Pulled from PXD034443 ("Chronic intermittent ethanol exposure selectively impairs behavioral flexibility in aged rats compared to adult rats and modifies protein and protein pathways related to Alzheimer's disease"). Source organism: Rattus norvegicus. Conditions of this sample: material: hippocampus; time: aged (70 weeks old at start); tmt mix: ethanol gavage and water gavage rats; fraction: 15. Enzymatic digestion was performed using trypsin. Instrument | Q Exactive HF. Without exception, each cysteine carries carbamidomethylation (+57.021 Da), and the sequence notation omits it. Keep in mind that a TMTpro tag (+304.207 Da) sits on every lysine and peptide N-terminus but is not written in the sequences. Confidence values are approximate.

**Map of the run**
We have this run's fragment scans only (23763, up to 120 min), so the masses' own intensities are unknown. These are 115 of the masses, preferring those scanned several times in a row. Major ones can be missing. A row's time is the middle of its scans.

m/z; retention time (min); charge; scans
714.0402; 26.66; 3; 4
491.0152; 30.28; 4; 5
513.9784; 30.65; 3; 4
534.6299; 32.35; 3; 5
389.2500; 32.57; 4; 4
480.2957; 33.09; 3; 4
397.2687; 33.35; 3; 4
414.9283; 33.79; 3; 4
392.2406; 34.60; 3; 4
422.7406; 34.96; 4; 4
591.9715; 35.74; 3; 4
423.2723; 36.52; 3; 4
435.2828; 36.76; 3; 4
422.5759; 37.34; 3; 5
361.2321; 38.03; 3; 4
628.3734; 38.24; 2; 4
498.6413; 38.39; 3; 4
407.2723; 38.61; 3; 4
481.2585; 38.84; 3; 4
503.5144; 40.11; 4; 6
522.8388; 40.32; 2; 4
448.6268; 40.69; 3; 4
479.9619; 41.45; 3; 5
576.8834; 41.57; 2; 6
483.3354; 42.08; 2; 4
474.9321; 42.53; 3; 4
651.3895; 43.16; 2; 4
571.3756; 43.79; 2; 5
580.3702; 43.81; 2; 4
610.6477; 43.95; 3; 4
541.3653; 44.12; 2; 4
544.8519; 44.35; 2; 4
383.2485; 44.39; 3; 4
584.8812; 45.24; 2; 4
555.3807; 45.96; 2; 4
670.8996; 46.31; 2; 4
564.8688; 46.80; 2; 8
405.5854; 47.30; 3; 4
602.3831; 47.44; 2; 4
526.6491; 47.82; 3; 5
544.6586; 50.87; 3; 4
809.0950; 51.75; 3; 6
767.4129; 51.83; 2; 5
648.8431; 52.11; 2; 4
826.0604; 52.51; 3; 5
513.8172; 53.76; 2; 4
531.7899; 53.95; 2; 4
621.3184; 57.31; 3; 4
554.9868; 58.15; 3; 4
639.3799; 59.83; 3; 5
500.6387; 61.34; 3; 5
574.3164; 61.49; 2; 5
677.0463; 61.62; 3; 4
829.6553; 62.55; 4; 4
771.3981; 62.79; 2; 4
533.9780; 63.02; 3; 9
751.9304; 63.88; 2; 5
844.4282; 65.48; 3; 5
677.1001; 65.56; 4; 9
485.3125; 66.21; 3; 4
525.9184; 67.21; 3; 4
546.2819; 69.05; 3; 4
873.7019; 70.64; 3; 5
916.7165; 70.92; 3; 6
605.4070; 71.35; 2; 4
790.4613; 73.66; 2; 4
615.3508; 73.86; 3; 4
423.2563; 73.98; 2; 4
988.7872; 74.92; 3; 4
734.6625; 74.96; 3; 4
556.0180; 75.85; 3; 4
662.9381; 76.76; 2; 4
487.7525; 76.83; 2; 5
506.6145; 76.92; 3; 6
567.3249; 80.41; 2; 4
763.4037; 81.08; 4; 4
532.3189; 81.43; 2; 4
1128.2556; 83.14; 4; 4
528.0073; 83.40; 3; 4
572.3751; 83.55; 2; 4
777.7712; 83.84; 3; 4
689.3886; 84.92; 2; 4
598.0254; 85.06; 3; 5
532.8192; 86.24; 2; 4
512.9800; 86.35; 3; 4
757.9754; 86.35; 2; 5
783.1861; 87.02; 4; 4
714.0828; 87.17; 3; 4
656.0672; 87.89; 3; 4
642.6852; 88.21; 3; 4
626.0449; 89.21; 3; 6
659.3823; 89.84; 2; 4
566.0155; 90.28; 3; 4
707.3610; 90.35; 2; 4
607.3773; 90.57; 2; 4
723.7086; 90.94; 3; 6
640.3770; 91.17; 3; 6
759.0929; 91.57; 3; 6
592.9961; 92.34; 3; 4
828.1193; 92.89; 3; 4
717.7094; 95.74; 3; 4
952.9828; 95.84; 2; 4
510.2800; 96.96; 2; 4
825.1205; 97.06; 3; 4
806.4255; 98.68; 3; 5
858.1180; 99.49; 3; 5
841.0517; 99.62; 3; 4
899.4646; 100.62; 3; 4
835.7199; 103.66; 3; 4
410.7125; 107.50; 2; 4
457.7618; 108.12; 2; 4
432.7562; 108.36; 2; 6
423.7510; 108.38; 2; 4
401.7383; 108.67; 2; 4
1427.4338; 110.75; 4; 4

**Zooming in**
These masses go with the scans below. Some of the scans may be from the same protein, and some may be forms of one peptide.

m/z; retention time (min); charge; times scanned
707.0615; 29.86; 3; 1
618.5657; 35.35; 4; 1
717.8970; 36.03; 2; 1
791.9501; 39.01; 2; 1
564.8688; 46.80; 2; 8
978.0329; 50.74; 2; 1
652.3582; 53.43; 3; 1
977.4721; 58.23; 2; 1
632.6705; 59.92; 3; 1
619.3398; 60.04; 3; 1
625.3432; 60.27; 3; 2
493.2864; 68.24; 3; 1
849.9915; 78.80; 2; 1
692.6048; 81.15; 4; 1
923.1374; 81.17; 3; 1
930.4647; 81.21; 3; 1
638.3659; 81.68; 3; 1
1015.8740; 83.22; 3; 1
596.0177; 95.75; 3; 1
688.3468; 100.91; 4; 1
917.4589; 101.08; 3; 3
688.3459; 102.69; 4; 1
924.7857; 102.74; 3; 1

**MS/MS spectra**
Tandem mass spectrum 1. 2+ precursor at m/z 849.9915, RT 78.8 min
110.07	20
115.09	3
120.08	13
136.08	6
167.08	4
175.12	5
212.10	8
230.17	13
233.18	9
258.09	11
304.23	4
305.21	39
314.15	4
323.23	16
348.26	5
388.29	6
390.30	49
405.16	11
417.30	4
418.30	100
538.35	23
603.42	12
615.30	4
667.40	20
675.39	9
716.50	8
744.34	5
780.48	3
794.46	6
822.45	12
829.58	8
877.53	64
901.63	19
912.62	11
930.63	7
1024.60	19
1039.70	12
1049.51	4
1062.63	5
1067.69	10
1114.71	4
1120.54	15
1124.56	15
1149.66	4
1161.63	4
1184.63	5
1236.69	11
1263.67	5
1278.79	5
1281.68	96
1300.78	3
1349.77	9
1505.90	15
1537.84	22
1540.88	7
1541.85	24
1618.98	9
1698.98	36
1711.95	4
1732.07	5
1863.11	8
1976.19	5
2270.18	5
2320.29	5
Peptide call: IPCFPIESK (0.99)
Protein: Microtubule-associated protein 2 (Map2, P15146)
Peak identities: 538.35 -> y2; 667.40 -> y3; 780.48 -> y4; 877.53 -> y5; 1024.60 -> y6; 1184.63 -> y7; 1281.68 -> y8; 418.30 -> b1; 675.39 -> b3; 822.45 -> b4; 1161.63 -> b7; 1263.67 -> y8-H2O; 390.30 -> a1; 794.46 -> a4; 1698.98 -> precursor; 258.09 -> PC internal; 405.16 -> PCF internal; 615.30 -> PCFPI internal; 744.34 -> PCFPIE internal; 120.08 -> Imm-F; 305.21 -> whole tag

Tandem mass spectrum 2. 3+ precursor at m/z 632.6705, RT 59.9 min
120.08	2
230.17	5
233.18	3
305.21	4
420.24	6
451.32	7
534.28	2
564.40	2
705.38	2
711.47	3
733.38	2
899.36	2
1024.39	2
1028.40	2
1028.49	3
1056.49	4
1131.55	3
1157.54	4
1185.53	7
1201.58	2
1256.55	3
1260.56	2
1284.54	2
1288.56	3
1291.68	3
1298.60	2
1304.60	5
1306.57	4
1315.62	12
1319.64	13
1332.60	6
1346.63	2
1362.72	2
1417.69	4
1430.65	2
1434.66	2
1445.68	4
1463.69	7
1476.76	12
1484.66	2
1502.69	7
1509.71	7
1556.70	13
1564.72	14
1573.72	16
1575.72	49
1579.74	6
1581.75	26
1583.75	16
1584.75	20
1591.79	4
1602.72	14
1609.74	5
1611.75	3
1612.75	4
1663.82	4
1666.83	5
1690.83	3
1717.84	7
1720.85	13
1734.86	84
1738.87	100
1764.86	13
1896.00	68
Peptide call: DNAGAATEEFIK with a sodium ion in place of a proton (+21.982 Da) (unlocalised) (0.40)
Protein: Fructose-bisphosphate aldolase C (Aldoc, P09117), if the peptide is right
Peak identities: 451.32 -> y1; 564.40 -> y2; 711.47 -> y3; 1291.68 -> y9; 1362.72 -> y10; 1476.76 -> y11; 420.24 -> b1; 534.28 -> b2; 733.38 -> b5; 1185.53 -> b9; 1332.60 -> b10; 1445.68 -> b11; 1157.54 -> a9; 1304.60 -> a10; 1417.69 -> a11; 1896.00 -> precursor; 120.08 -> Imm-F; 305.21 -> whole tag

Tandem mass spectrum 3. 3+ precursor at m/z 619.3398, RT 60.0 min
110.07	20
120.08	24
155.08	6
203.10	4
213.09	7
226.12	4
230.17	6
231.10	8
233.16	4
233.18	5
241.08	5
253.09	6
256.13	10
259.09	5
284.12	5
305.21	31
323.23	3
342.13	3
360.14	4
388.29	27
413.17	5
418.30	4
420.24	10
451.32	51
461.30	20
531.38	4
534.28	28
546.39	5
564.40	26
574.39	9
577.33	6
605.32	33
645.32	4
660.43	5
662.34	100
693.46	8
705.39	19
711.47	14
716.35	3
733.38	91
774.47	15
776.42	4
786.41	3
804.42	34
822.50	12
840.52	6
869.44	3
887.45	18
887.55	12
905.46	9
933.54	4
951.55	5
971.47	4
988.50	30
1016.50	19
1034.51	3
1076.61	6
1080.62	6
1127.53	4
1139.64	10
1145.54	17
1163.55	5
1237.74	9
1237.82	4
Peptide call: DNAGAATE(-h2o)EFIK (0.50); or DNAGAATEE(-h2o)FIK (0.30); or DNAGAAT(-h2o)EEFIK (0.10)
Too few site-determining ions to place the modification firmly.
Protein: Fructose-bisphosphate aldolase C (Aldoc, P09117)
Peak identities, taking the likeliest candidate: 451.32 -> y1; 564.40 -> y2; 711.47 -> y3; 840.52 -> y4; 951.55 -> y5; 420.24 -> b1; 534.28 -> b2; 605.32 -> b3; 662.34 -> b4; 733.38 -> b5; 804.42 -> b6; 905.46 -> b7; 1016.50 -> b8; 1145.54 -> b9; 546.39 -> y2-H2O; 693.46 -> y3-H2O; 822.50 -> y4-H2O; 933.54 -> y5-H2O; 645.32 -> b4-NH3; 716.35 -> b5-NH3; 786.41 -> b6-H2O; 887.45 -> b7-H2O; 1127.53 -> b9-H2O; 577.33 -> a3; 705.39 -> a5; 776.42 -> a6; 988.50 -> a8; 213.09 -> TE(-h2o) internal; 241.08 -> E(-h2o)E internal; 284.12 -> ATE(-h2o) internal; 342.13 -> TE(-h2o)E internal; 413.17 -> ATE(-h2o)E internal; 120.08 -> Imm-F; 305.21 -> whole tag

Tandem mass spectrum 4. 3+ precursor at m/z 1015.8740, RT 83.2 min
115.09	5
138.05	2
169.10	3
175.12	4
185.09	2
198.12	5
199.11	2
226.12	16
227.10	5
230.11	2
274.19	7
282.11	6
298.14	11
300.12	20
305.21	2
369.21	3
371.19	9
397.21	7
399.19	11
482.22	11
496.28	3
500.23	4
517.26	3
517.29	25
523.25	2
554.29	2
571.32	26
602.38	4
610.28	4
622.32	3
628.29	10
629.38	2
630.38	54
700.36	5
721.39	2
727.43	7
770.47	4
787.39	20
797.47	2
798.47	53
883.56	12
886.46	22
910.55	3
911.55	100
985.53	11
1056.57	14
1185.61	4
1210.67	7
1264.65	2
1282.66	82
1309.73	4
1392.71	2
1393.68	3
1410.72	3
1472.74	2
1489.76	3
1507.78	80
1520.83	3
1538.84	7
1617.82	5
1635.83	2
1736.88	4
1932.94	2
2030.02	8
Peptide call: PDIPAIPSDVTQPQPEAVVSEPAEVR (0.99)
Protein: Microtubule-associated protein 2 (Map2, P15146)
Peak identities: 175.12 -> y1; 274.19 -> y2; 571.32 -> y5; 700.36 -> y6; 787.39 -> y7; 886.46 -> y8; 985.53 -> y9; 1056.57 -> y10; 1185.61 -> y11; 1282.66 -> y12; 1410.72 -> y13; 1507.78 -> y14; 1635.83 -> y15; 1736.88 -> y16; 517.29 -> b2; 630.38 -> b3; 727.43 -> b4; 798.47 -> b5; 911.55 -> b6; 1210.67 -> b9; 1309.73 -> b10; 1538.84 -> b12; 554.29 -> y5-NH3; 1264.65 -> y12-H2O; 1392.71 -> y13-H2O; 1393.68 -> y13-NH3; 1489.76 -> y14-H2O; 1617.82 -> y15-H2O; 1520.83 -> b12-H2O; 602.38 -> a3; 770.47 -> a5; 883.56 -> a6; 169.10 -> PA internal; 185.09 -> PS internal; 198.12 -> QP-CO internal; 199.11 -> PE-CO internal; 226.12 -> QP internal; 227.10 -> PE internal; 230.11 -> TQ internal; 282.11 -> PSD-H2O internal; 298.14 -> PEA internal; 300.12 -> PSD internal; 369.21 -> AIPS internal; 397.21 -> DIPA internal; 399.19 -> PSDV internal; 496.28 -> PEAVV internal; 500.23 -> PSDVT internal; 523.25 -> PQPEA internal; 622.32 -> PQPEAV internal; 628.29 -> PSDVTQ internal; 305.21 -> whole tag

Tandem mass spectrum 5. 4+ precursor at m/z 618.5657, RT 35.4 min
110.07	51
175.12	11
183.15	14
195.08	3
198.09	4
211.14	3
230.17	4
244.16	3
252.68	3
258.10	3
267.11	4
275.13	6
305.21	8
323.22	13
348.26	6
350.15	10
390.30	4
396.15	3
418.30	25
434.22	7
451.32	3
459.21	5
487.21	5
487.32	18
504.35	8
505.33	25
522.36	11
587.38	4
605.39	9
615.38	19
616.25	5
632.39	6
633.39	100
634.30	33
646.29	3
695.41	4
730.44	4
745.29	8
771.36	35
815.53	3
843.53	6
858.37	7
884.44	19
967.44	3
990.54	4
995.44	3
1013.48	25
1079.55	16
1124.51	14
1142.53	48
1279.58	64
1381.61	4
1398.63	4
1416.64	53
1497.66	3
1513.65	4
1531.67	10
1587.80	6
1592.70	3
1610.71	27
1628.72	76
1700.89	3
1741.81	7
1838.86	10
Peptide call: LSQPLPDHHEELHAEQMR (0.99)
Protein: Spectrin repeat containing nuclear envelope protein 1 (Syne1, A0ABK0LEP2)
Peak identities: 175.12 -> y1; 434.22 -> y3; 634.30 -> y5; 771.36 -> y6; 884.44 -> y7; 1013.48 -> y8; 1142.53 -> y9; 1279.58 -> y10; 1416.64 -> y11; 1531.67 -> y12; 1628.72 -> y13; 1741.81 -> y14; 1838.86 -> y15; 418.30 -> b1; 505.33 -> b2; 633.39 -> b3; 730.44 -> b4; 843.53 -> b5; 1587.80 -> b11; 1700.89 -> b12; 1124.51 -> y9-H2O; 1398.63 -> y11-H2O; 1513.65 -> y12-H2O; 1610.71 -> y13-H2O; 487.32 -> b2-H2O; 615.38 -> b3-H2O; 390.30 -> a1; 605.39 -> a3; 815.53 -> a5; 183.15 -> PL-CO internal; 211.14 -> PL internal; 267.11 -> HE internal; 275.13 -> HH internal; 350.15 -> PDH internal; 396.15 -> HEE internal; 487.21 -> PDHH internal; 616.25 -> PDHHE internal; 745.29 -> PDHHEE internal; 110.07 -> Imm-H; 305.21 -> whole tag

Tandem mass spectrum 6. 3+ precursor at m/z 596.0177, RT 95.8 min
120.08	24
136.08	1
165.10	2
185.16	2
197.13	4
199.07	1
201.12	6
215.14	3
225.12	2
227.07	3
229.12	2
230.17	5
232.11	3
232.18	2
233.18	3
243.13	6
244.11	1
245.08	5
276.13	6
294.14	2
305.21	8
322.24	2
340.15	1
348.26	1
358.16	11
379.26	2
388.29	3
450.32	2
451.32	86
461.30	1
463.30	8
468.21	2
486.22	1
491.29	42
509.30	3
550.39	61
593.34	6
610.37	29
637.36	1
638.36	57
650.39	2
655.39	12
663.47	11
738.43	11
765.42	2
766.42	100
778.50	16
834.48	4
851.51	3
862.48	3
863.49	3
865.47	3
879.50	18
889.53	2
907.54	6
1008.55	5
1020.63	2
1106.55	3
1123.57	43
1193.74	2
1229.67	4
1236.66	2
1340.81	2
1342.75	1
Peptide call: WFQLEDLVK (0.99)
Protein: Spectrin repeat containing nuclear envelope protein 1 (Syne1, A0ABK0LEP2)
Peak identities: 451.32 -> y1; 550.39 -> y2; 663.47 -> y3; 778.50 -> y4; 907.54 -> y5; 1020.63 -> y6; 491.29 -> b1; 638.36 -> b2; 766.42 -> b3; 879.50 -> b4; 1008.55 -> b5; 1123.57 -> b6; 1236.66 -> b7; 889.53 -> y5-H2O; 862.48 -> b4-NH3; 1106.55 -> b6-NH3; 463.30 -> a1; 610.37 -> a2; 738.43 -> a3; 851.51 -> a4; 201.12 -> DL-CO internal; 215.14 -> LE-CO internal; 225.12 -> LE-H2O internal; 227.07 -> ED-H2O internal; 229.12 -> DL internal; 243.13 -> LE internal; 245.08 -> ED internal; 276.13 -> FQ internal; 340.15 -> LED-H2O internal; 358.16 -> LED internal; 486.22 -> QLED internal; 120.08 -> Imm-F; 305.21 -> whole tag

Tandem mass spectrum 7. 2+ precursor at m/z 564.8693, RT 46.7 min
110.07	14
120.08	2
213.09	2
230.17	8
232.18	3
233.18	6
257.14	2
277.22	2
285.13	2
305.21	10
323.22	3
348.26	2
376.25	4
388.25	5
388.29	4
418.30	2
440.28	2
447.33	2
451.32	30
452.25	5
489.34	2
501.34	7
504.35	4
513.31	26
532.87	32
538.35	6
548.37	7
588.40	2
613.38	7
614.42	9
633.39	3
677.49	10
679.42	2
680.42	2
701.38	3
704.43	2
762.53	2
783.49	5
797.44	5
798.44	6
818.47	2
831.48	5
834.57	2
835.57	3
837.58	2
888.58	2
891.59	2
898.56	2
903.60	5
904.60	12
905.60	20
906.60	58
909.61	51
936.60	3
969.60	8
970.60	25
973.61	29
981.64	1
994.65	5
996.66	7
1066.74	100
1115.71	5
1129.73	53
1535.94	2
Peptide call: unassigned

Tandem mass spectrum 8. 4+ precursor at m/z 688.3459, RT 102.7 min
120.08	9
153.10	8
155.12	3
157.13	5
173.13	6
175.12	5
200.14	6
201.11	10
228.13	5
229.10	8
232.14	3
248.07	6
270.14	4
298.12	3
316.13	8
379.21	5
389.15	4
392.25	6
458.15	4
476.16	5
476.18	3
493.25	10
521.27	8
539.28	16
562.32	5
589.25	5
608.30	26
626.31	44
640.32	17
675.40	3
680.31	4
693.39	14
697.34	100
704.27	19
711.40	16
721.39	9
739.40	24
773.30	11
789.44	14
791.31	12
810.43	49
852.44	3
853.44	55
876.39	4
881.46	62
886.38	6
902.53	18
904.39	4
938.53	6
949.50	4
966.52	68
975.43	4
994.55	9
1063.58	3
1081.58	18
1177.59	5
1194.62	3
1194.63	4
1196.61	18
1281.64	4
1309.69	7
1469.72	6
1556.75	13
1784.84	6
Peptide call: SM(ox)SINLPMSCLDSIALGFNFGR (0.99)
Protein: Microtubule-associated protein 2 (Map2, P15146)
Peak identities: 175.12 -> y1; 232.14 -> y2; 379.21 -> y3; 493.25 -> y4; 640.32 -> y5; 697.34 -> y6; 810.43 -> y7; 881.46 -> y8; 994.55 -> y9; 1081.58 -> y10; 1196.61 -> y11; 1309.69 -> y12; 1469.72 -> y13; 1556.75 -> y14; 1784.84 -> y16; 392.25 -> b1; 539.28 -> b2; 626.31 -> b3; 739.40 -> b4; 853.44 -> b5; 966.52 -> b6; 1063.58 -> b7; 1194.62 -> b8; 1281.64 -> b9; 680.31 -> y6-NH3; 521.27 -> b2-H2O; 562.32 -> b3-CH4SO; 608.30 -> b3-H2O; 675.40 -> b4-CH4SO; 721.39 -> b4-H2O; 789.44 -> b5-CH4SO; 902.53 -> b6-CH4SO; 949.50 -> b6-NH3; 1177.59 -> b8-NH3; 711.40 -> a4; 938.53 -> a6; 200.14 -> IN-CO internal; 201.11 -> PM-CO internal; 228.13 -> IN internal; 229.10 -> PM internal; 248.07 -> SC internal; 298.12 -> PMS-H2O internal; 316.13 -> PMS internal; 389.15 -> CLD internal; 476.16 -> PMSC internal; 476.18 -> SCLD internal; 589.25 -> PMSCL internal; 704.27 -> PMSCLD internal; 120.08 -> Imm-F

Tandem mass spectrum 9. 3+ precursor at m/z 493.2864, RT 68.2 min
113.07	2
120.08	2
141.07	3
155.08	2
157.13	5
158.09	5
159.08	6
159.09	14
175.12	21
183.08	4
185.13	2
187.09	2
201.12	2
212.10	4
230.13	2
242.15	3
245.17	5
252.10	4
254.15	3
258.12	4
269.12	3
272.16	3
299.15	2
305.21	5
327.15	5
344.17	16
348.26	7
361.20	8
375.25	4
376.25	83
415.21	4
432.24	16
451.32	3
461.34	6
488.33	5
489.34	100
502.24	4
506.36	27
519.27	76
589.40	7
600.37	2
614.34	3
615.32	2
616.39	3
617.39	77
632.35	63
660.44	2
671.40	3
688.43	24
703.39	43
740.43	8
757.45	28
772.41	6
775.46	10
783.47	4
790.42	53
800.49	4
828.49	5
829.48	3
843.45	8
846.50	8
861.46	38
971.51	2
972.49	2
Peptide call: ALQASALSAWR (0.99)
Protein: Fructose-bisphosphate aldolase C (Aldoc, P09117)
Peak identities: 175.12 -> y1; 361.20 -> y2; 432.24 -> y3; 519.27 -> y4; 632.35 -> y5; 703.39 -> y6; 790.42 -> y7; 861.46 -> y8; 376.25 -> b1; 489.34 -> b2; 617.39 -> b3; 688.43 -> b4; 775.46 -> b5; 846.50 -> b6; 158.09 -> y1-NH3; 344.17 -> y2-NH3; 415.21 -> y3-NH3; 502.24 -> y4-NH3; 614.34 -> y5-H2O; 615.32 -> y5-NH3; 772.41 -> y7-H2O; 843.45 -> y8-H2O; 971.51 -> y9-H2O; 972.49 -> y9-NH3; 600.37 -> b3-NH3; 671.40 -> b4-NH3; 757.45 -> b5-H2O; 828.49 -> b6-H2O; 829.48 -> b6-NH3; 348.26 -> a1; 461.34 -> a2; 589.40 -> a3; 660.44 -> a4; 141.07 -> AS-H2O internal; 157.13 -> AL-CO internal; 159.08 -> AS internal; 185.13 -> AL internal; 201.12 -> LS internal; 230.13 -> AW-CO internal; 242.15 -> LQ internal; 254.15 -> SAL-H2O internal; 258.12 -> AW internal; 272.16 -> SAL internal; 159.09 -> Imm-W; 305.21 -> whole tag

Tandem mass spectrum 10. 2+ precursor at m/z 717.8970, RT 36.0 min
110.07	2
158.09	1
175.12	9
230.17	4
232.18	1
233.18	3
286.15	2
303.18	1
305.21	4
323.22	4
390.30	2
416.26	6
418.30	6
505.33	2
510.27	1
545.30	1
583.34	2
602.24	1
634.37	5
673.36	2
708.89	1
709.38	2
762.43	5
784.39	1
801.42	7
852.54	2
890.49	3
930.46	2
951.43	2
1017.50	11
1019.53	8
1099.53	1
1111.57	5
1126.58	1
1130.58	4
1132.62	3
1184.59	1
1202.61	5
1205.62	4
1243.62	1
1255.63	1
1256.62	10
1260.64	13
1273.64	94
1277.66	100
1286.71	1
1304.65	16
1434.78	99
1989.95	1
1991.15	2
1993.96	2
Peptide call: LSEQQELQR (0.99)
Protein: Spectrin repeat containing nuclear envelope protein 1 (Syne1, A0ABK0LEP2)
Peak identities: 175.12 -> y1; 303.18 -> y2; 416.26 -> y3; 545.30 -> y4; 673.36 -> y5; 801.42 -> y6; 930.46 -> y7; 1017.50 -> y8; 418.30 -> b1; 505.33 -> b2; 634.37 -> b3; 762.43 -> b4; 890.49 -> b5; 1019.53 -> b6; 1132.62 -> b7; 158.09 -> y1-NH3; 286.15 -> y2-NH3; 784.39 -> y6-NH3; 390.30 -> a1; 708.89 -> precursor-H2O²⁺; 709.38 -> precursor-NH3²⁺; 1434.78 -> precursor; 305.21 -> whole tag

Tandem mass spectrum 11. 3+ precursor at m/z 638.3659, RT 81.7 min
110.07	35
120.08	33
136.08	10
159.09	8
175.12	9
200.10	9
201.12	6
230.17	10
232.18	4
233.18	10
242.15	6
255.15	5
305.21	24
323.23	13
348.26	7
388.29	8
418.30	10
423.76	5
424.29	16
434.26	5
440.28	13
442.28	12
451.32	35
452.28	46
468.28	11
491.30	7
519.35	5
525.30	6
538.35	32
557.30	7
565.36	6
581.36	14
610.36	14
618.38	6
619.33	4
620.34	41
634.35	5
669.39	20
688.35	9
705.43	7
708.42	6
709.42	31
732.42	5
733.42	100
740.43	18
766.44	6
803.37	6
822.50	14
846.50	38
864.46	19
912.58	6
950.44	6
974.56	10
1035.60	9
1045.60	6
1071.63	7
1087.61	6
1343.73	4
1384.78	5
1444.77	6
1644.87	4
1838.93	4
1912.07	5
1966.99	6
Peptide call: WELLQAQAMSK (0.99)
Protein: Spectrin repeat containing nuclear envelope protein 1 (Syne1, A0ABK0LEP2)
Peak identities: 451.32 -> y1; 538.35 -> y2; 669.39 -> y3; 740.43 -> y4; 491.30 -> b1; 620.34 -> b2; 733.42 -> b3; 846.50 -> b4; 974.56 -> b5; 1045.60 -> b6; 1444.77 -> b10-H2O; 705.43 -> a3; 159.09 -> Imm-W; 305.21 -> whole tag

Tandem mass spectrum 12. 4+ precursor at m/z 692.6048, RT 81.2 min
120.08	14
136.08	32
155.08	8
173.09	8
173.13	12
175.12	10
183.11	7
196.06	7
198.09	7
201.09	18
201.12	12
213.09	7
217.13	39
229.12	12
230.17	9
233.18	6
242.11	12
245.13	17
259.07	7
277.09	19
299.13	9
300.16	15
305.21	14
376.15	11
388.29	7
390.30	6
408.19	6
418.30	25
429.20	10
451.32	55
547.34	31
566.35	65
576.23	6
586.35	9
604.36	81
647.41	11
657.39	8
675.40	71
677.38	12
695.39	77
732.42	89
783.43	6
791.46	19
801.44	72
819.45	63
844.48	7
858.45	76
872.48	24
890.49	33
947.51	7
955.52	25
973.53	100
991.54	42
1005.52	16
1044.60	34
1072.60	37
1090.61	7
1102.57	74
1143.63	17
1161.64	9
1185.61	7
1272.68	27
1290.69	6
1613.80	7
Peptide call: LEGAGSATVAEVEM(ox)PFYEDK (0.99)
Protein: Microtubule-associated protein 2 (Map2, P15146)
Peak identities: 451.32 -> y1; 566.35 -> y2; 695.39 -> y3; 858.45 -> y4; 1005.52 -> y5; 1102.57 -> y6; 418.30 -> b1; 547.34 -> b2; 604.36 -> b3; 675.40 -> b4; 732.42 -> b5; 819.45 -> b6; 890.49 -> b7; 991.54 -> b8; 1090.61 -> b9; 1161.64 -> b10; 1290.69 -> b11; 677.38 -> y3-H2O; 1185.61 -> y7-CH4SO; 1613.80 -> y11-CH4SO; 586.35 -> b3-H2O; 657.39 -> b4-H2O; 801.44 -> b6-H2O; 872.48 -> b7-H2O; 973.53 -> b8-H2O; 1072.60 -> b9-H2O; 1143.63 -> b10-H2O; 1272.68 -> b11-H2O; 390.30 -> a1; 647.41 -> a4; 791.46 -> a6; 155.08 -> AT-H2O internal; 173.09 -> AT internal; 173.13 -> TV-CO internal; 183.11 -> TV-H2O internal; 201.09 -> AE internal; 201.12 -> TV internal; 217.13 -> PF-CO internal; 229.12 -> EV internal; 245.13 -> PF internal; 259.07 -> EM(ox)-H2O internal; 277.09 -> EM(ox) internal; 300.16 -> VAE internal; 376.15 -> VEM(ox) internal; 408.19 -> PFY internal; 429.20 -> AEVE internal; 120.08 -> Imm-F; 136.08 -> Imm-Y; 305.21 -> whole tag

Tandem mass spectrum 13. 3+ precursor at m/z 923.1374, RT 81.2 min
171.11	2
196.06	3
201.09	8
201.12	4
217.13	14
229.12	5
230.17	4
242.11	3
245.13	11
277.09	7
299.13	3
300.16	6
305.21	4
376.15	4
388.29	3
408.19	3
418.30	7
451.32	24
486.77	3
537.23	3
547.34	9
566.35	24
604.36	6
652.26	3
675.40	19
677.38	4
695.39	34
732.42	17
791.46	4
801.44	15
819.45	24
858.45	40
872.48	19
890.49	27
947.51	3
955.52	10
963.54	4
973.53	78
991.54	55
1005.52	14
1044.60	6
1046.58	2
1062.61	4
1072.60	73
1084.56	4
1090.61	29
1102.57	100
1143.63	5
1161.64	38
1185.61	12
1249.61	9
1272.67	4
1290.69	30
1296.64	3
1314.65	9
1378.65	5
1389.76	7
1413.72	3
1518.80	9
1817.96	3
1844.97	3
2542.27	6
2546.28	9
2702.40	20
The same neutral mass as scan 12, in a different charge state and at about the same time. Recurring here: scan 12's b10, b11, y1, y2, y3, y4, y5 and y6.
Peptide call: LEGAGSATVAEVEM(ox)PFYEDK (0.99)
Protein: Microtubule-associated protein 2 (Map2, P15146)
Peak identities: 451.32 -> y1; 566.35 -> y2; 695.39 -> y3; 858.45 -> y4; 1005.52 -> y5; 1102.57 -> y6; 1249.61 -> y7; 1378.65 -> y8; 418.30 -> b1; 547.34 -> b2; 604.36 -> b3; 675.40 -> b4; 732.42 -> b5; 819.45 -> b6; 890.49 -> b7; 991.54 -> b8; 1090.61 -> b9; 1161.64 -> b10; 1290.69 -> b11; 1389.76 -> b12; 1518.80 -> b13; 677.38 -> y3-H2O; 1084.56 -> y6-H2O; 1185.61 -> y7-CH4SO; 1314.65 -> y8-CH4SO; 1413.72 -> y9-CH4SO; 801.44 -> b6-H2O; 872.48 -> b7-H2O; 973.53 -> b8-H2O; 1072.60 -> b9-H2O; 1143.63 -> b10-H2O; 1272.67 -> b11-H2O; 791.46 -> a6; 963.54 -> a8; 1062.61 -> a9; 171.11 -> VA internal; 201.09 -> AE internal; 201.12 -> TV internal; 217.13 -> PF-CO internal; 229.12 -> EV internal; 245.13 -> PF internal; 277.09 -> EM(ox) internal; 300.16 -> VAE internal; 376.15 -> VEM(ox) internal; 408.19 -> PFY internal; 537.23 -> PFYE internal; 652.26 -> PFYED internal; 305.21 -> whole tag

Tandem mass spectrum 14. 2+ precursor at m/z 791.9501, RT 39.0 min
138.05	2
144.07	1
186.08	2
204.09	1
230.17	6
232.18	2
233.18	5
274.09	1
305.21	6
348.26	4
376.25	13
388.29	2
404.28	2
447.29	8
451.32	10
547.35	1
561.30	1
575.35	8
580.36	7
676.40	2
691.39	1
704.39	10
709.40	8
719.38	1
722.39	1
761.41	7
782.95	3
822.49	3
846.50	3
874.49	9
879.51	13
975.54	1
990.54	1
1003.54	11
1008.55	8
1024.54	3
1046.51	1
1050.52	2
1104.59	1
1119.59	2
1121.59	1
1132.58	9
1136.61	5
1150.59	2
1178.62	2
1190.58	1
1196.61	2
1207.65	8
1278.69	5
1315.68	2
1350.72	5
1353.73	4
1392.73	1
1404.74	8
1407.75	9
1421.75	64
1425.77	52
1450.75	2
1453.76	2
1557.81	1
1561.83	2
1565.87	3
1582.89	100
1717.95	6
Peptide call: AAQEGLEEK (0.99)
Protein: Spectrin repeat containing nuclear envelope protein 1 (Syne1, A0ABK0LEP2)
Peak identities: 451.32 -> y1; 580.36 -> y2; 709.40 -> y3; 822.49 -> y4; 879.51 -> y5; 1008.55 -> y6; 1136.61 -> y7; 1207.65 -> y8; 376.25 -> b1; 447.29 -> b2; 575.35 -> b3; 704.39 -> b4; 761.41 -> b5; 874.49 -> b6; 1003.54 -> b7; 1132.58 -> b8; 691.39 -> y3-H2O; 990.54 -> y6-H2O; 1119.59 -> y7-NH3; 348.26 -> a1; 547.35 -> a3; 676.40 -> a4; 846.50 -> a6; 975.54 -> a7; 1104.59 -> a8; 782.95 -> precursor-H2O²⁺; 1582.89 -> precursor; 305.21 -> whole tag

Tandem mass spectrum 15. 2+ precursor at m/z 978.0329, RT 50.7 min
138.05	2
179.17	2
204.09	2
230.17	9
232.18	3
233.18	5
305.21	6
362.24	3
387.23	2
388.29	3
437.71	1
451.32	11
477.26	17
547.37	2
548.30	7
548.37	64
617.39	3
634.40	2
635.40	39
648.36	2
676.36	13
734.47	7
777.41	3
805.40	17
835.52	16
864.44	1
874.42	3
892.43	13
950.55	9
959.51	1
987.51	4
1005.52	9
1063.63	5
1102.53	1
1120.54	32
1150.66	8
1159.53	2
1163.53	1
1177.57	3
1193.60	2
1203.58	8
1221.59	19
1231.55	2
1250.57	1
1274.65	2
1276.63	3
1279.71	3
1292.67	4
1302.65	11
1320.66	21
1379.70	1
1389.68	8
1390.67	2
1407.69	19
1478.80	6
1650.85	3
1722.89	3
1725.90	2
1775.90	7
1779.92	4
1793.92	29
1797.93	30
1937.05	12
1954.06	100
Peptide call: GN(deam)AQESLDTVSPK (0.99)
Protein: Microtubule-associated protein 2 (Map2, P15146)
Peak identities: 451.32 -> y1; 548.37 -> y2; 635.40 -> y3; 734.47 -> y4; 835.52 -> y5; 950.55 -> y6; 1063.63 -> y7; 1150.66 -> y8; 1279.71 -> y9; 1478.80 -> y11; 362.24 -> b1; 477.26 -> b2; 548.30 -> b3; 676.36 -> b4; 805.40 -> b5; 892.43 -> b6; 1005.52 -> b7; 1120.54 -> b8; 1221.59 -> b9; 1320.66 -> b10; 1407.69 -> b11; 617.39 -> y3-H2O; 874.42 -> b6-H2O; 987.51 -> b7-H2O; 1102.53 -> b8-H2O; 1203.58 -> b9-H2O; 1302.65 -> b10-H2O; 1389.68 -> b11-H2O; 1390.67 -> b11-NH3; 648.36 -> a4; 777.41 -> a5; 864.44 -> a6; 1193.60 -> a9; 1292.67 -> a10; 1379.70 -> a11; 305.21 -> whole tag

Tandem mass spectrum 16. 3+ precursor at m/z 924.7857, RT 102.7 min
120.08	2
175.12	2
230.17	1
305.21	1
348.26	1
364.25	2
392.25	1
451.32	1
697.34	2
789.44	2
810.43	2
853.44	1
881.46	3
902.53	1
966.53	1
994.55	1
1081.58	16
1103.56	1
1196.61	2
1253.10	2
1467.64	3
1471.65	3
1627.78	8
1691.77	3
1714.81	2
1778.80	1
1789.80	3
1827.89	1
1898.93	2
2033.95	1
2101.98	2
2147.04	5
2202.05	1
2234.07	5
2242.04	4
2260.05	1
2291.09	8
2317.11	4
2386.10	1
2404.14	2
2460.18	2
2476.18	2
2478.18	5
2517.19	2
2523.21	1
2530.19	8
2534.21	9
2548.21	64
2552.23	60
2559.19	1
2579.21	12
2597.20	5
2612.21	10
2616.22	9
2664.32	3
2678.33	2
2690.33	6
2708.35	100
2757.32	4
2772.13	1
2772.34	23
Peptide call: SM(ox)SINLPMSCLDSIALGFNFGR + a sodium ion in place of a proton (+21.982 Da) (site open) (0.40)
Protein: Microtubule-associated protein 2 (Map2, P15146), if the peptide is right
Peak identities: 175.12 -> y1; 697.34 -> y6; 810.43 -> y7; 881.46 -> y8; 994.55 -> y9; 1081.58 -> y10; 2033.95 -> y18; 2147.04 -> y19; 2234.07 -> y20; 392.25 -> b1; 853.44 -> b5; 966.53 -> b6; 1691.77 -> b12; 1778.80 -> b13; 1789.80 -> y16-NH3; 2317.11 -> y21-CH4SO; 789.44 -> b5-CH4SO; 902.53 -> b6-CH4SO; 1627.78 -> b12-CH4SO; 1714.81 -> b13-CH4SO; 1827.89 -> b14-CH4SO; 1898.93 -> b15-CH4SO; 2523.21 -> b20-H2O; 364.25 -> a1; 2772.34 -> precursor; 120.08 -> Imm-F; 305.21 -> whole tag

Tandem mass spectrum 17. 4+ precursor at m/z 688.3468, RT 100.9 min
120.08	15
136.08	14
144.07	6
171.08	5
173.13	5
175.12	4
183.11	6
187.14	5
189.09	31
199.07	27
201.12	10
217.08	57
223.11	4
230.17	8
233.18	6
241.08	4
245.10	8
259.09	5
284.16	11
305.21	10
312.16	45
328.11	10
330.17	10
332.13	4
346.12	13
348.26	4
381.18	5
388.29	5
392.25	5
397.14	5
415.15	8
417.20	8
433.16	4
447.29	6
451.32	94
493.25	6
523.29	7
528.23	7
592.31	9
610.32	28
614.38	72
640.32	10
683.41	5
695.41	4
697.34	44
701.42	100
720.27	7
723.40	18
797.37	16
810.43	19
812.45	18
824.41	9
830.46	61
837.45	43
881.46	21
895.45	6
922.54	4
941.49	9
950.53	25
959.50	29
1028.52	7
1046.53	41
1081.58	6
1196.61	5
The same precursor as scan 8, but 2 min earlier. A modification may sit on another residue here, which would move the fragments between the two sites. The peaks in common include scan 8's y1, y4, y5, y6, y7, y8, y10 and y11.
Peptide call: SMSINLPM(ox)SCLDSIALGFNFGR (0.99)
Protein: Microtubule-associated protein 2 (Map2, P15146)
Peak identities: 175.12 -> y1; 493.25 -> y4; 640.32 -> y5; 697.34 -> y6; 810.43 -> y7; 881.46 -> y8; 1081.58 -> y10; 1196.61 -> y11; 392.25 -> b1; 523.29 -> b2; 610.32 -> b3; 723.40 -> b4; 837.45 -> b5; 950.53 -> b6; 592.31 -> b3-H2O; 695.41 -> a4; 922.54 -> a6; 332.13 -> PM(ox)S internal; 720.27 -> PM(ox)SCLD internal; 120.08 -> Imm-F; 305.21 -> whole tag

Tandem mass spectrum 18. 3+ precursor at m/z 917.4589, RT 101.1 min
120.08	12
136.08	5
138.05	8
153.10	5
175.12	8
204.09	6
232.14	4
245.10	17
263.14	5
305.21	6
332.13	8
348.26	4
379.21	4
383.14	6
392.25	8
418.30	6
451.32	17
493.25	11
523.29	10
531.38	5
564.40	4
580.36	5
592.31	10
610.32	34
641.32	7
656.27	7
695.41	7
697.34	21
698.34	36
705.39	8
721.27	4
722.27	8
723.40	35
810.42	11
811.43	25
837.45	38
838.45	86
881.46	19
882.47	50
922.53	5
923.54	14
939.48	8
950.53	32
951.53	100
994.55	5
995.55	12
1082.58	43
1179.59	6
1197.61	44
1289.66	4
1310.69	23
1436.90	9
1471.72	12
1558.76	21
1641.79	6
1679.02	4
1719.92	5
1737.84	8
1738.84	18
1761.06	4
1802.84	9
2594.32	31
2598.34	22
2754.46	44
Same neutral mass as scan 8, at another charge, but 2 min earlier. A modification may sit on another residue here, which would move the fragments between the two sites. The peaks in common include scan 8's y1, y2, y3, y4, y6, y7, y8 and y9.
Peptide call: SMSINLPM(ox)SCLDSIALGFNFGR (0.99)
Protein: Microtubule-associated protein 2 (Map2, P15146)
Peak identities: 175.12 -> y1; 232.14 -> y2; 379.21 -> y3; 493.25 -> y4; 697.34 -> y6; 810.42 -> y7; 881.46 -> y8; 994.55 -> y9; 392.25 -> b1; 523.29 -> b2; 610.32 -> b3; 723.40 -> b4; 837.45 -> b5; 950.53 -> b6; 1179.59 -> y11-NH3; 592.31 -> b3-H2O; 705.39 -> b4-H2O; 695.41 -> a4; 922.53 -> a6; 332.13 -> PM(ox)S internal; 120.08 -> Imm-F; 305.21 -> whole tag

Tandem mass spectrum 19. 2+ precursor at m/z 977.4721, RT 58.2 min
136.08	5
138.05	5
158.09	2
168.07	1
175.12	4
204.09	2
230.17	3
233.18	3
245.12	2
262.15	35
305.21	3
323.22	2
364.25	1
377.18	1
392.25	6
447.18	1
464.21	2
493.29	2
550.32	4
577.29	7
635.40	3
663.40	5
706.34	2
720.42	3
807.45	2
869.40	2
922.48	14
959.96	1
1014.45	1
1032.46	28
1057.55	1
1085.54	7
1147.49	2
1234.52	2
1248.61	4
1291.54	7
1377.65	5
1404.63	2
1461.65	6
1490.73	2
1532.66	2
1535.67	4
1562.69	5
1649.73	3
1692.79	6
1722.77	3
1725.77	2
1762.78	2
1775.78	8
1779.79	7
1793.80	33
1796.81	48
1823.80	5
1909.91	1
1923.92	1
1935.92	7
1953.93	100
Peptide call: STGLGSDYYELSDSR (0.99)
Protein: Microtubule-associated protein 2 (Map2, P15146)
Peak identities: 175.12 -> y1; 262.15 -> y2; 377.18 -> y3; 464.21 -> y4; 577.29 -> y5; 706.34 -> y6; 869.40 -> y7; 1032.46 -> y8; 1147.49 -> y9; 1234.52 -> y10; 1291.54 -> y11; 1404.63 -> y12; 1461.65 -> y13; 1562.69 -> y14; 392.25 -> b1; 493.29 -> b2; 550.32 -> b3; 663.40 -> b4; 720.42 -> b5; 807.45 -> b6; 922.48 -> b7; 1085.54 -> b8; 1248.61 -> b9; 1377.65 -> b10; 1490.73 -> b11; 1692.79 -> b13; 158.09 -> y1-NH3; 245.12 -> y2-NH3; 447.18 -> y4-NH3; 1014.45 -> y8-H2O; 364.25 -> a1; 635.40 -> a4; 1057.55 -> a8; 1953.93 -> precursor; 136.08 -> Imm-Y; 305.21 -> whole tag

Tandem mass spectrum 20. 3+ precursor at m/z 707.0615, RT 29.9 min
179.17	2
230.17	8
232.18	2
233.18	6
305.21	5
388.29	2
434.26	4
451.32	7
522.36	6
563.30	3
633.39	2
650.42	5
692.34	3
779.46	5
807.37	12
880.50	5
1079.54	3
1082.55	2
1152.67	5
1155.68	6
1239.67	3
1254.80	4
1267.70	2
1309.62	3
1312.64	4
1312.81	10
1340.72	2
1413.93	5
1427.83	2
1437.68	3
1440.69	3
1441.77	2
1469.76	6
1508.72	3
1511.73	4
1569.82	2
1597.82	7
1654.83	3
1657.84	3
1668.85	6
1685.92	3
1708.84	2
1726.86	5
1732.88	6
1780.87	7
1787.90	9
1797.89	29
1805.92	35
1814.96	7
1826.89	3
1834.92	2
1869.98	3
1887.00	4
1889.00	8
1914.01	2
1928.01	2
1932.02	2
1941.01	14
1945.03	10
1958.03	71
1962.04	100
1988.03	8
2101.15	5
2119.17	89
Peptide call: EEEDKTEQAK (0.99)
Protein: Microtubule-associated protein 2 (Map2, P15146)
Peak identities: 451.32 -> y1; 522.36 -> y2; 650.42 -> y3; 779.46 -> y4; 880.50 -> y5; 1312.81 -> y6; 1427.83 -> y7; 1685.92 -> y9; 434.26 -> b1; 563.30 -> b2; 692.34 -> b3; 807.37 -> b4; 1239.67 -> b5; 1340.72 -> b6; 1469.76 -> b7; 1597.82 -> b8; 1668.85 -> b9; 633.39 -> y3-NH3; 1441.77 -> a7; 1569.82 -> a8; 2119.17 -> precursor; 305.21 -> whole tag

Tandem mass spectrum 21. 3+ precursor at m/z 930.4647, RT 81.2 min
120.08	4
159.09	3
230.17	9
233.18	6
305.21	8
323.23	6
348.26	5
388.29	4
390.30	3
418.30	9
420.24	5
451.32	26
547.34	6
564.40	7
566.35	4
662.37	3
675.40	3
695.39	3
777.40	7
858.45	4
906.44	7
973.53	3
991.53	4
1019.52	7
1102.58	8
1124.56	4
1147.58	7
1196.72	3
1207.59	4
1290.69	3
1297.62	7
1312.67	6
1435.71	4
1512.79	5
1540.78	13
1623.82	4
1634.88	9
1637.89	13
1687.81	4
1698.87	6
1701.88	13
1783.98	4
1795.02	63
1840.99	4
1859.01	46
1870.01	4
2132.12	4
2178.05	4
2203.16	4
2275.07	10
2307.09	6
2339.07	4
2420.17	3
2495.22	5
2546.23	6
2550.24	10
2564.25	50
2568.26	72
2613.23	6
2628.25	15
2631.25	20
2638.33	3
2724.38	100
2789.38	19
Peptide call: LEGAGSATVAEVEM(ox)PFYEDK and a sodium ion in place of a proton (+21.982 Da), position not fixed by the fragments (0.40)
Protein: Microtubule-associated protein 2 (Map2, P15146), if the peptide is right
Peak identities: 451.32 -> y1; 566.35 -> y2; 695.39 -> y3; 858.45 -> y4; 1102.58 -> y6; 418.30 -> b1; 547.34 -> b2; 675.40 -> b4; 991.53 -> b8; 1312.67 -> b11; 1540.78 -> b13; 1687.81 -> b14; 2339.07 -> b19; 973.53 -> b8-H2O; 1623.82 -> b14-CH4SO; 2275.07 -> b19-CH4SO; 390.30 -> a1; 1512.79 -> a13; 2789.38 -> precursor; 120.08 -> Imm-F; 305.21 -> whole tag

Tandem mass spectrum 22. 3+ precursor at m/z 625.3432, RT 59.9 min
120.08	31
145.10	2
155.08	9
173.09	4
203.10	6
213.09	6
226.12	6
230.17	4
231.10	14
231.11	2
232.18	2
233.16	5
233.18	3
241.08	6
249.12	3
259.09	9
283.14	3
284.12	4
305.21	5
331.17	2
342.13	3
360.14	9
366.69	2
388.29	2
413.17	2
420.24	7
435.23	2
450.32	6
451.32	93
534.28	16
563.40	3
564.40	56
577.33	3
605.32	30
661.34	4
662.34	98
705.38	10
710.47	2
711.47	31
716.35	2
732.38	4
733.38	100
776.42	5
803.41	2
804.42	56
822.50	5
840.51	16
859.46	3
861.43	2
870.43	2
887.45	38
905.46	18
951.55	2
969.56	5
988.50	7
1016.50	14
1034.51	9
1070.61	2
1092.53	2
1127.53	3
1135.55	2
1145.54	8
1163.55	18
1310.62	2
Peptide call: DNAGAATEEFIK (0.99)
Protein: Fructose-bisphosphate aldolase C (Aldoc, P09117)
Peak identities: 451.32 -> y1; 564.40 -> y2; 711.47 -> y3; 840.51 -> y4; 969.56 -> y5; 1070.61 -> y6; 420.24 -> b1; 534.28 -> b2; 605.32 -> b3; 662.34 -> b4; 733.38 -> b5; 804.42 -> b6; 905.46 -> b7; 1034.51 -> b8; 1163.55 -> b9; 1310.62 -> b10; 822.50 -> y4-H2O; 951.55 -> y5-H2O; 716.35 -> b5-NH3; 887.45 -> b7-H2O; 1016.50 -> b8-H2O; 1145.54 -> b9-H2O; 577.33 -> a3; 705.38 -> a5; 776.42 -> a6; 1135.55 -> a9; 145.10 -> AT-CO internal; 155.08 -> AT-H2O internal; 173.09 -> AT internal; 203.10 -> TE-CO internal; 213.09 -> TE-H2O internal; 231.10 -> TE internal; 241.08 -> EE-H2O internal; 259.09 -> EE internal; 342.13 -> TEE-H2O internal; 360.14 -> TEE internal; 120.08 -> Imm-F; 305.21 -> whole tag

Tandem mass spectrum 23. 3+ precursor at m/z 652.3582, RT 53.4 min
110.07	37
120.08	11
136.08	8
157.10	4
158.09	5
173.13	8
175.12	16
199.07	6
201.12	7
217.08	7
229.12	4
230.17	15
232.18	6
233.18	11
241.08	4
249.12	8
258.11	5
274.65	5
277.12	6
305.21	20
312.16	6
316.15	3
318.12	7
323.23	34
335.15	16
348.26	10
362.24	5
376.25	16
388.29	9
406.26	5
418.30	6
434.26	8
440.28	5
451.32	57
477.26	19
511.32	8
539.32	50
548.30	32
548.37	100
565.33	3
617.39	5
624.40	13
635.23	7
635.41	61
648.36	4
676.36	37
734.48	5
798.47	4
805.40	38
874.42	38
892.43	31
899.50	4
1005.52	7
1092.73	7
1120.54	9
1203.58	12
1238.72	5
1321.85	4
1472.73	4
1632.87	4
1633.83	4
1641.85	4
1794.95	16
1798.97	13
The same neutral mass as scan 15, in a different charge state, but 3 min later. Shared peaks include scan 15's b5, b6, b7, b8, y1, y2, y3 and y4.
Peptide call: GN(deam)AQESLDTVSPK (0.99)
Protein: Microtubule-associated protein 2 (Map2, P15146)
Peak identities: 451.32 -> y1; 548.37 -> y2; 635.41 -> y3; 734.48 -> y4; 362.24 -> b1; 477.26 -> b2; 548.30 -> b3; 676.36 -> b4; 805.40 -> b5; 892.43 -> b6; 1005.52 -> b7; 1120.54 -> b8; 617.39 -> y3-H2O; 874.42 -> b6-H2O; 1203.58 -> b9-H2O; 648.36 -> a4; 173.13 -> SL-CO internal; 199.07 -> ES-H2O internal; 201.12 -> SL internal; 217.08 -> ES internal; 229.12 -> LD internal; 258.11 -> QE internal; 316.15 -> SLD internal; 305.21 -> whole tag

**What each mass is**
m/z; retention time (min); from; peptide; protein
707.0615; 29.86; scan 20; EEEDKTEQAK; Map2
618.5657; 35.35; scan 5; LSQPLPDHHEELHAEQMR; Syne1
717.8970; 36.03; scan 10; LSEQQELQR; Syne1
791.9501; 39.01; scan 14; AAQEGLEEK; Syne1
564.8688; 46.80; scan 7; unlabelled; -
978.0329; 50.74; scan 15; GN(deam)AQESLDTVSPK; Map2
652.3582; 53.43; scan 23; GN(deam)AQESLDTVSPK; Map2
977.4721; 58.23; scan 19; STGLGSDYYELSDSR; Map2
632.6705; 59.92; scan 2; DNAGAATEEFIK with a sodium ion in place of a proton (+21.982 Da); the site is not settled (only a guess); Aldoc, if the peptide is right
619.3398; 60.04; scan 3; DNAGAATE(-h2o)EFIK (site uncertain); Aldoc
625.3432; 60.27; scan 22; DNAGAATEEFIK; Aldoc
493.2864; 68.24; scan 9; ALQASALSAWR; Aldoc
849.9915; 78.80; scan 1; IPCFPIESK; Map2
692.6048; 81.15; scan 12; LEGAGSATVAEVEM(ox)PFYEDK; Map2
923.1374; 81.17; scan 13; LEGAGSATVAEVEM(ox)PFYEDK; Map2
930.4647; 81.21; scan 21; LEGAGSATVAEVEM(ox)PFYEDK and a sodium ion in place of a proton (+21.982 Da), position not fixed by the fragments (only a guess); Map2, if the peptide is right
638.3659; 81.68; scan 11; WELLQAQAMSK; Syne1
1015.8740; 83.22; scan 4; PDIPAIPSDVTQPQPEAVVSEPAEVR; Map2
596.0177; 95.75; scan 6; WFQLEDLVK; Syne1
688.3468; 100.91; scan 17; SMSINLPM(ox)SCLDSIALGFNFGR; Map2
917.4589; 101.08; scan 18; SMSINLPM(ox)SCLDSIALGFNFGR; Map2
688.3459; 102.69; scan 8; SM(ox)SINLPMSCLDSIALGFNFGR; Map2
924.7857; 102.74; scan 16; SM(ox)SINLPMSCLDSIALGFNFGR with a sodium ion in place of a proton (+21.982 Da) (unlocalised) (only a guess); Map2, if the peptide is right

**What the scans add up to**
- Scans 1, 4, 8, 12, 13, 15, 17, 18, 19, 20 and 23: 7 peptides of Microtubule-associated protein 2 (Map2, P15146). These scans cover residues 547-566, 585-612, 702-723, 759-777 and 1215-1240 of its 1861 residues. Scans 16 and 21 may belong here too.
- Scans 3, 9 and 22: 2 peptides of Fructose-bisphosphate aldolase C (Aldoc, P09117). These scans cover residues 305-315 and 319-330 of its 363 residues. Scan 2 may belong here too.
- Scans 5, 6, 10, 11 and 14: 5 peptides of Spectrin repeat containing nuclear envelope protein 1 (Syne1, A0ABK0LEP2). These scans cover residues 935-943, 4313-4321, 7699-7716, 7929-7937 and 8444-8454 of its 8820 residues.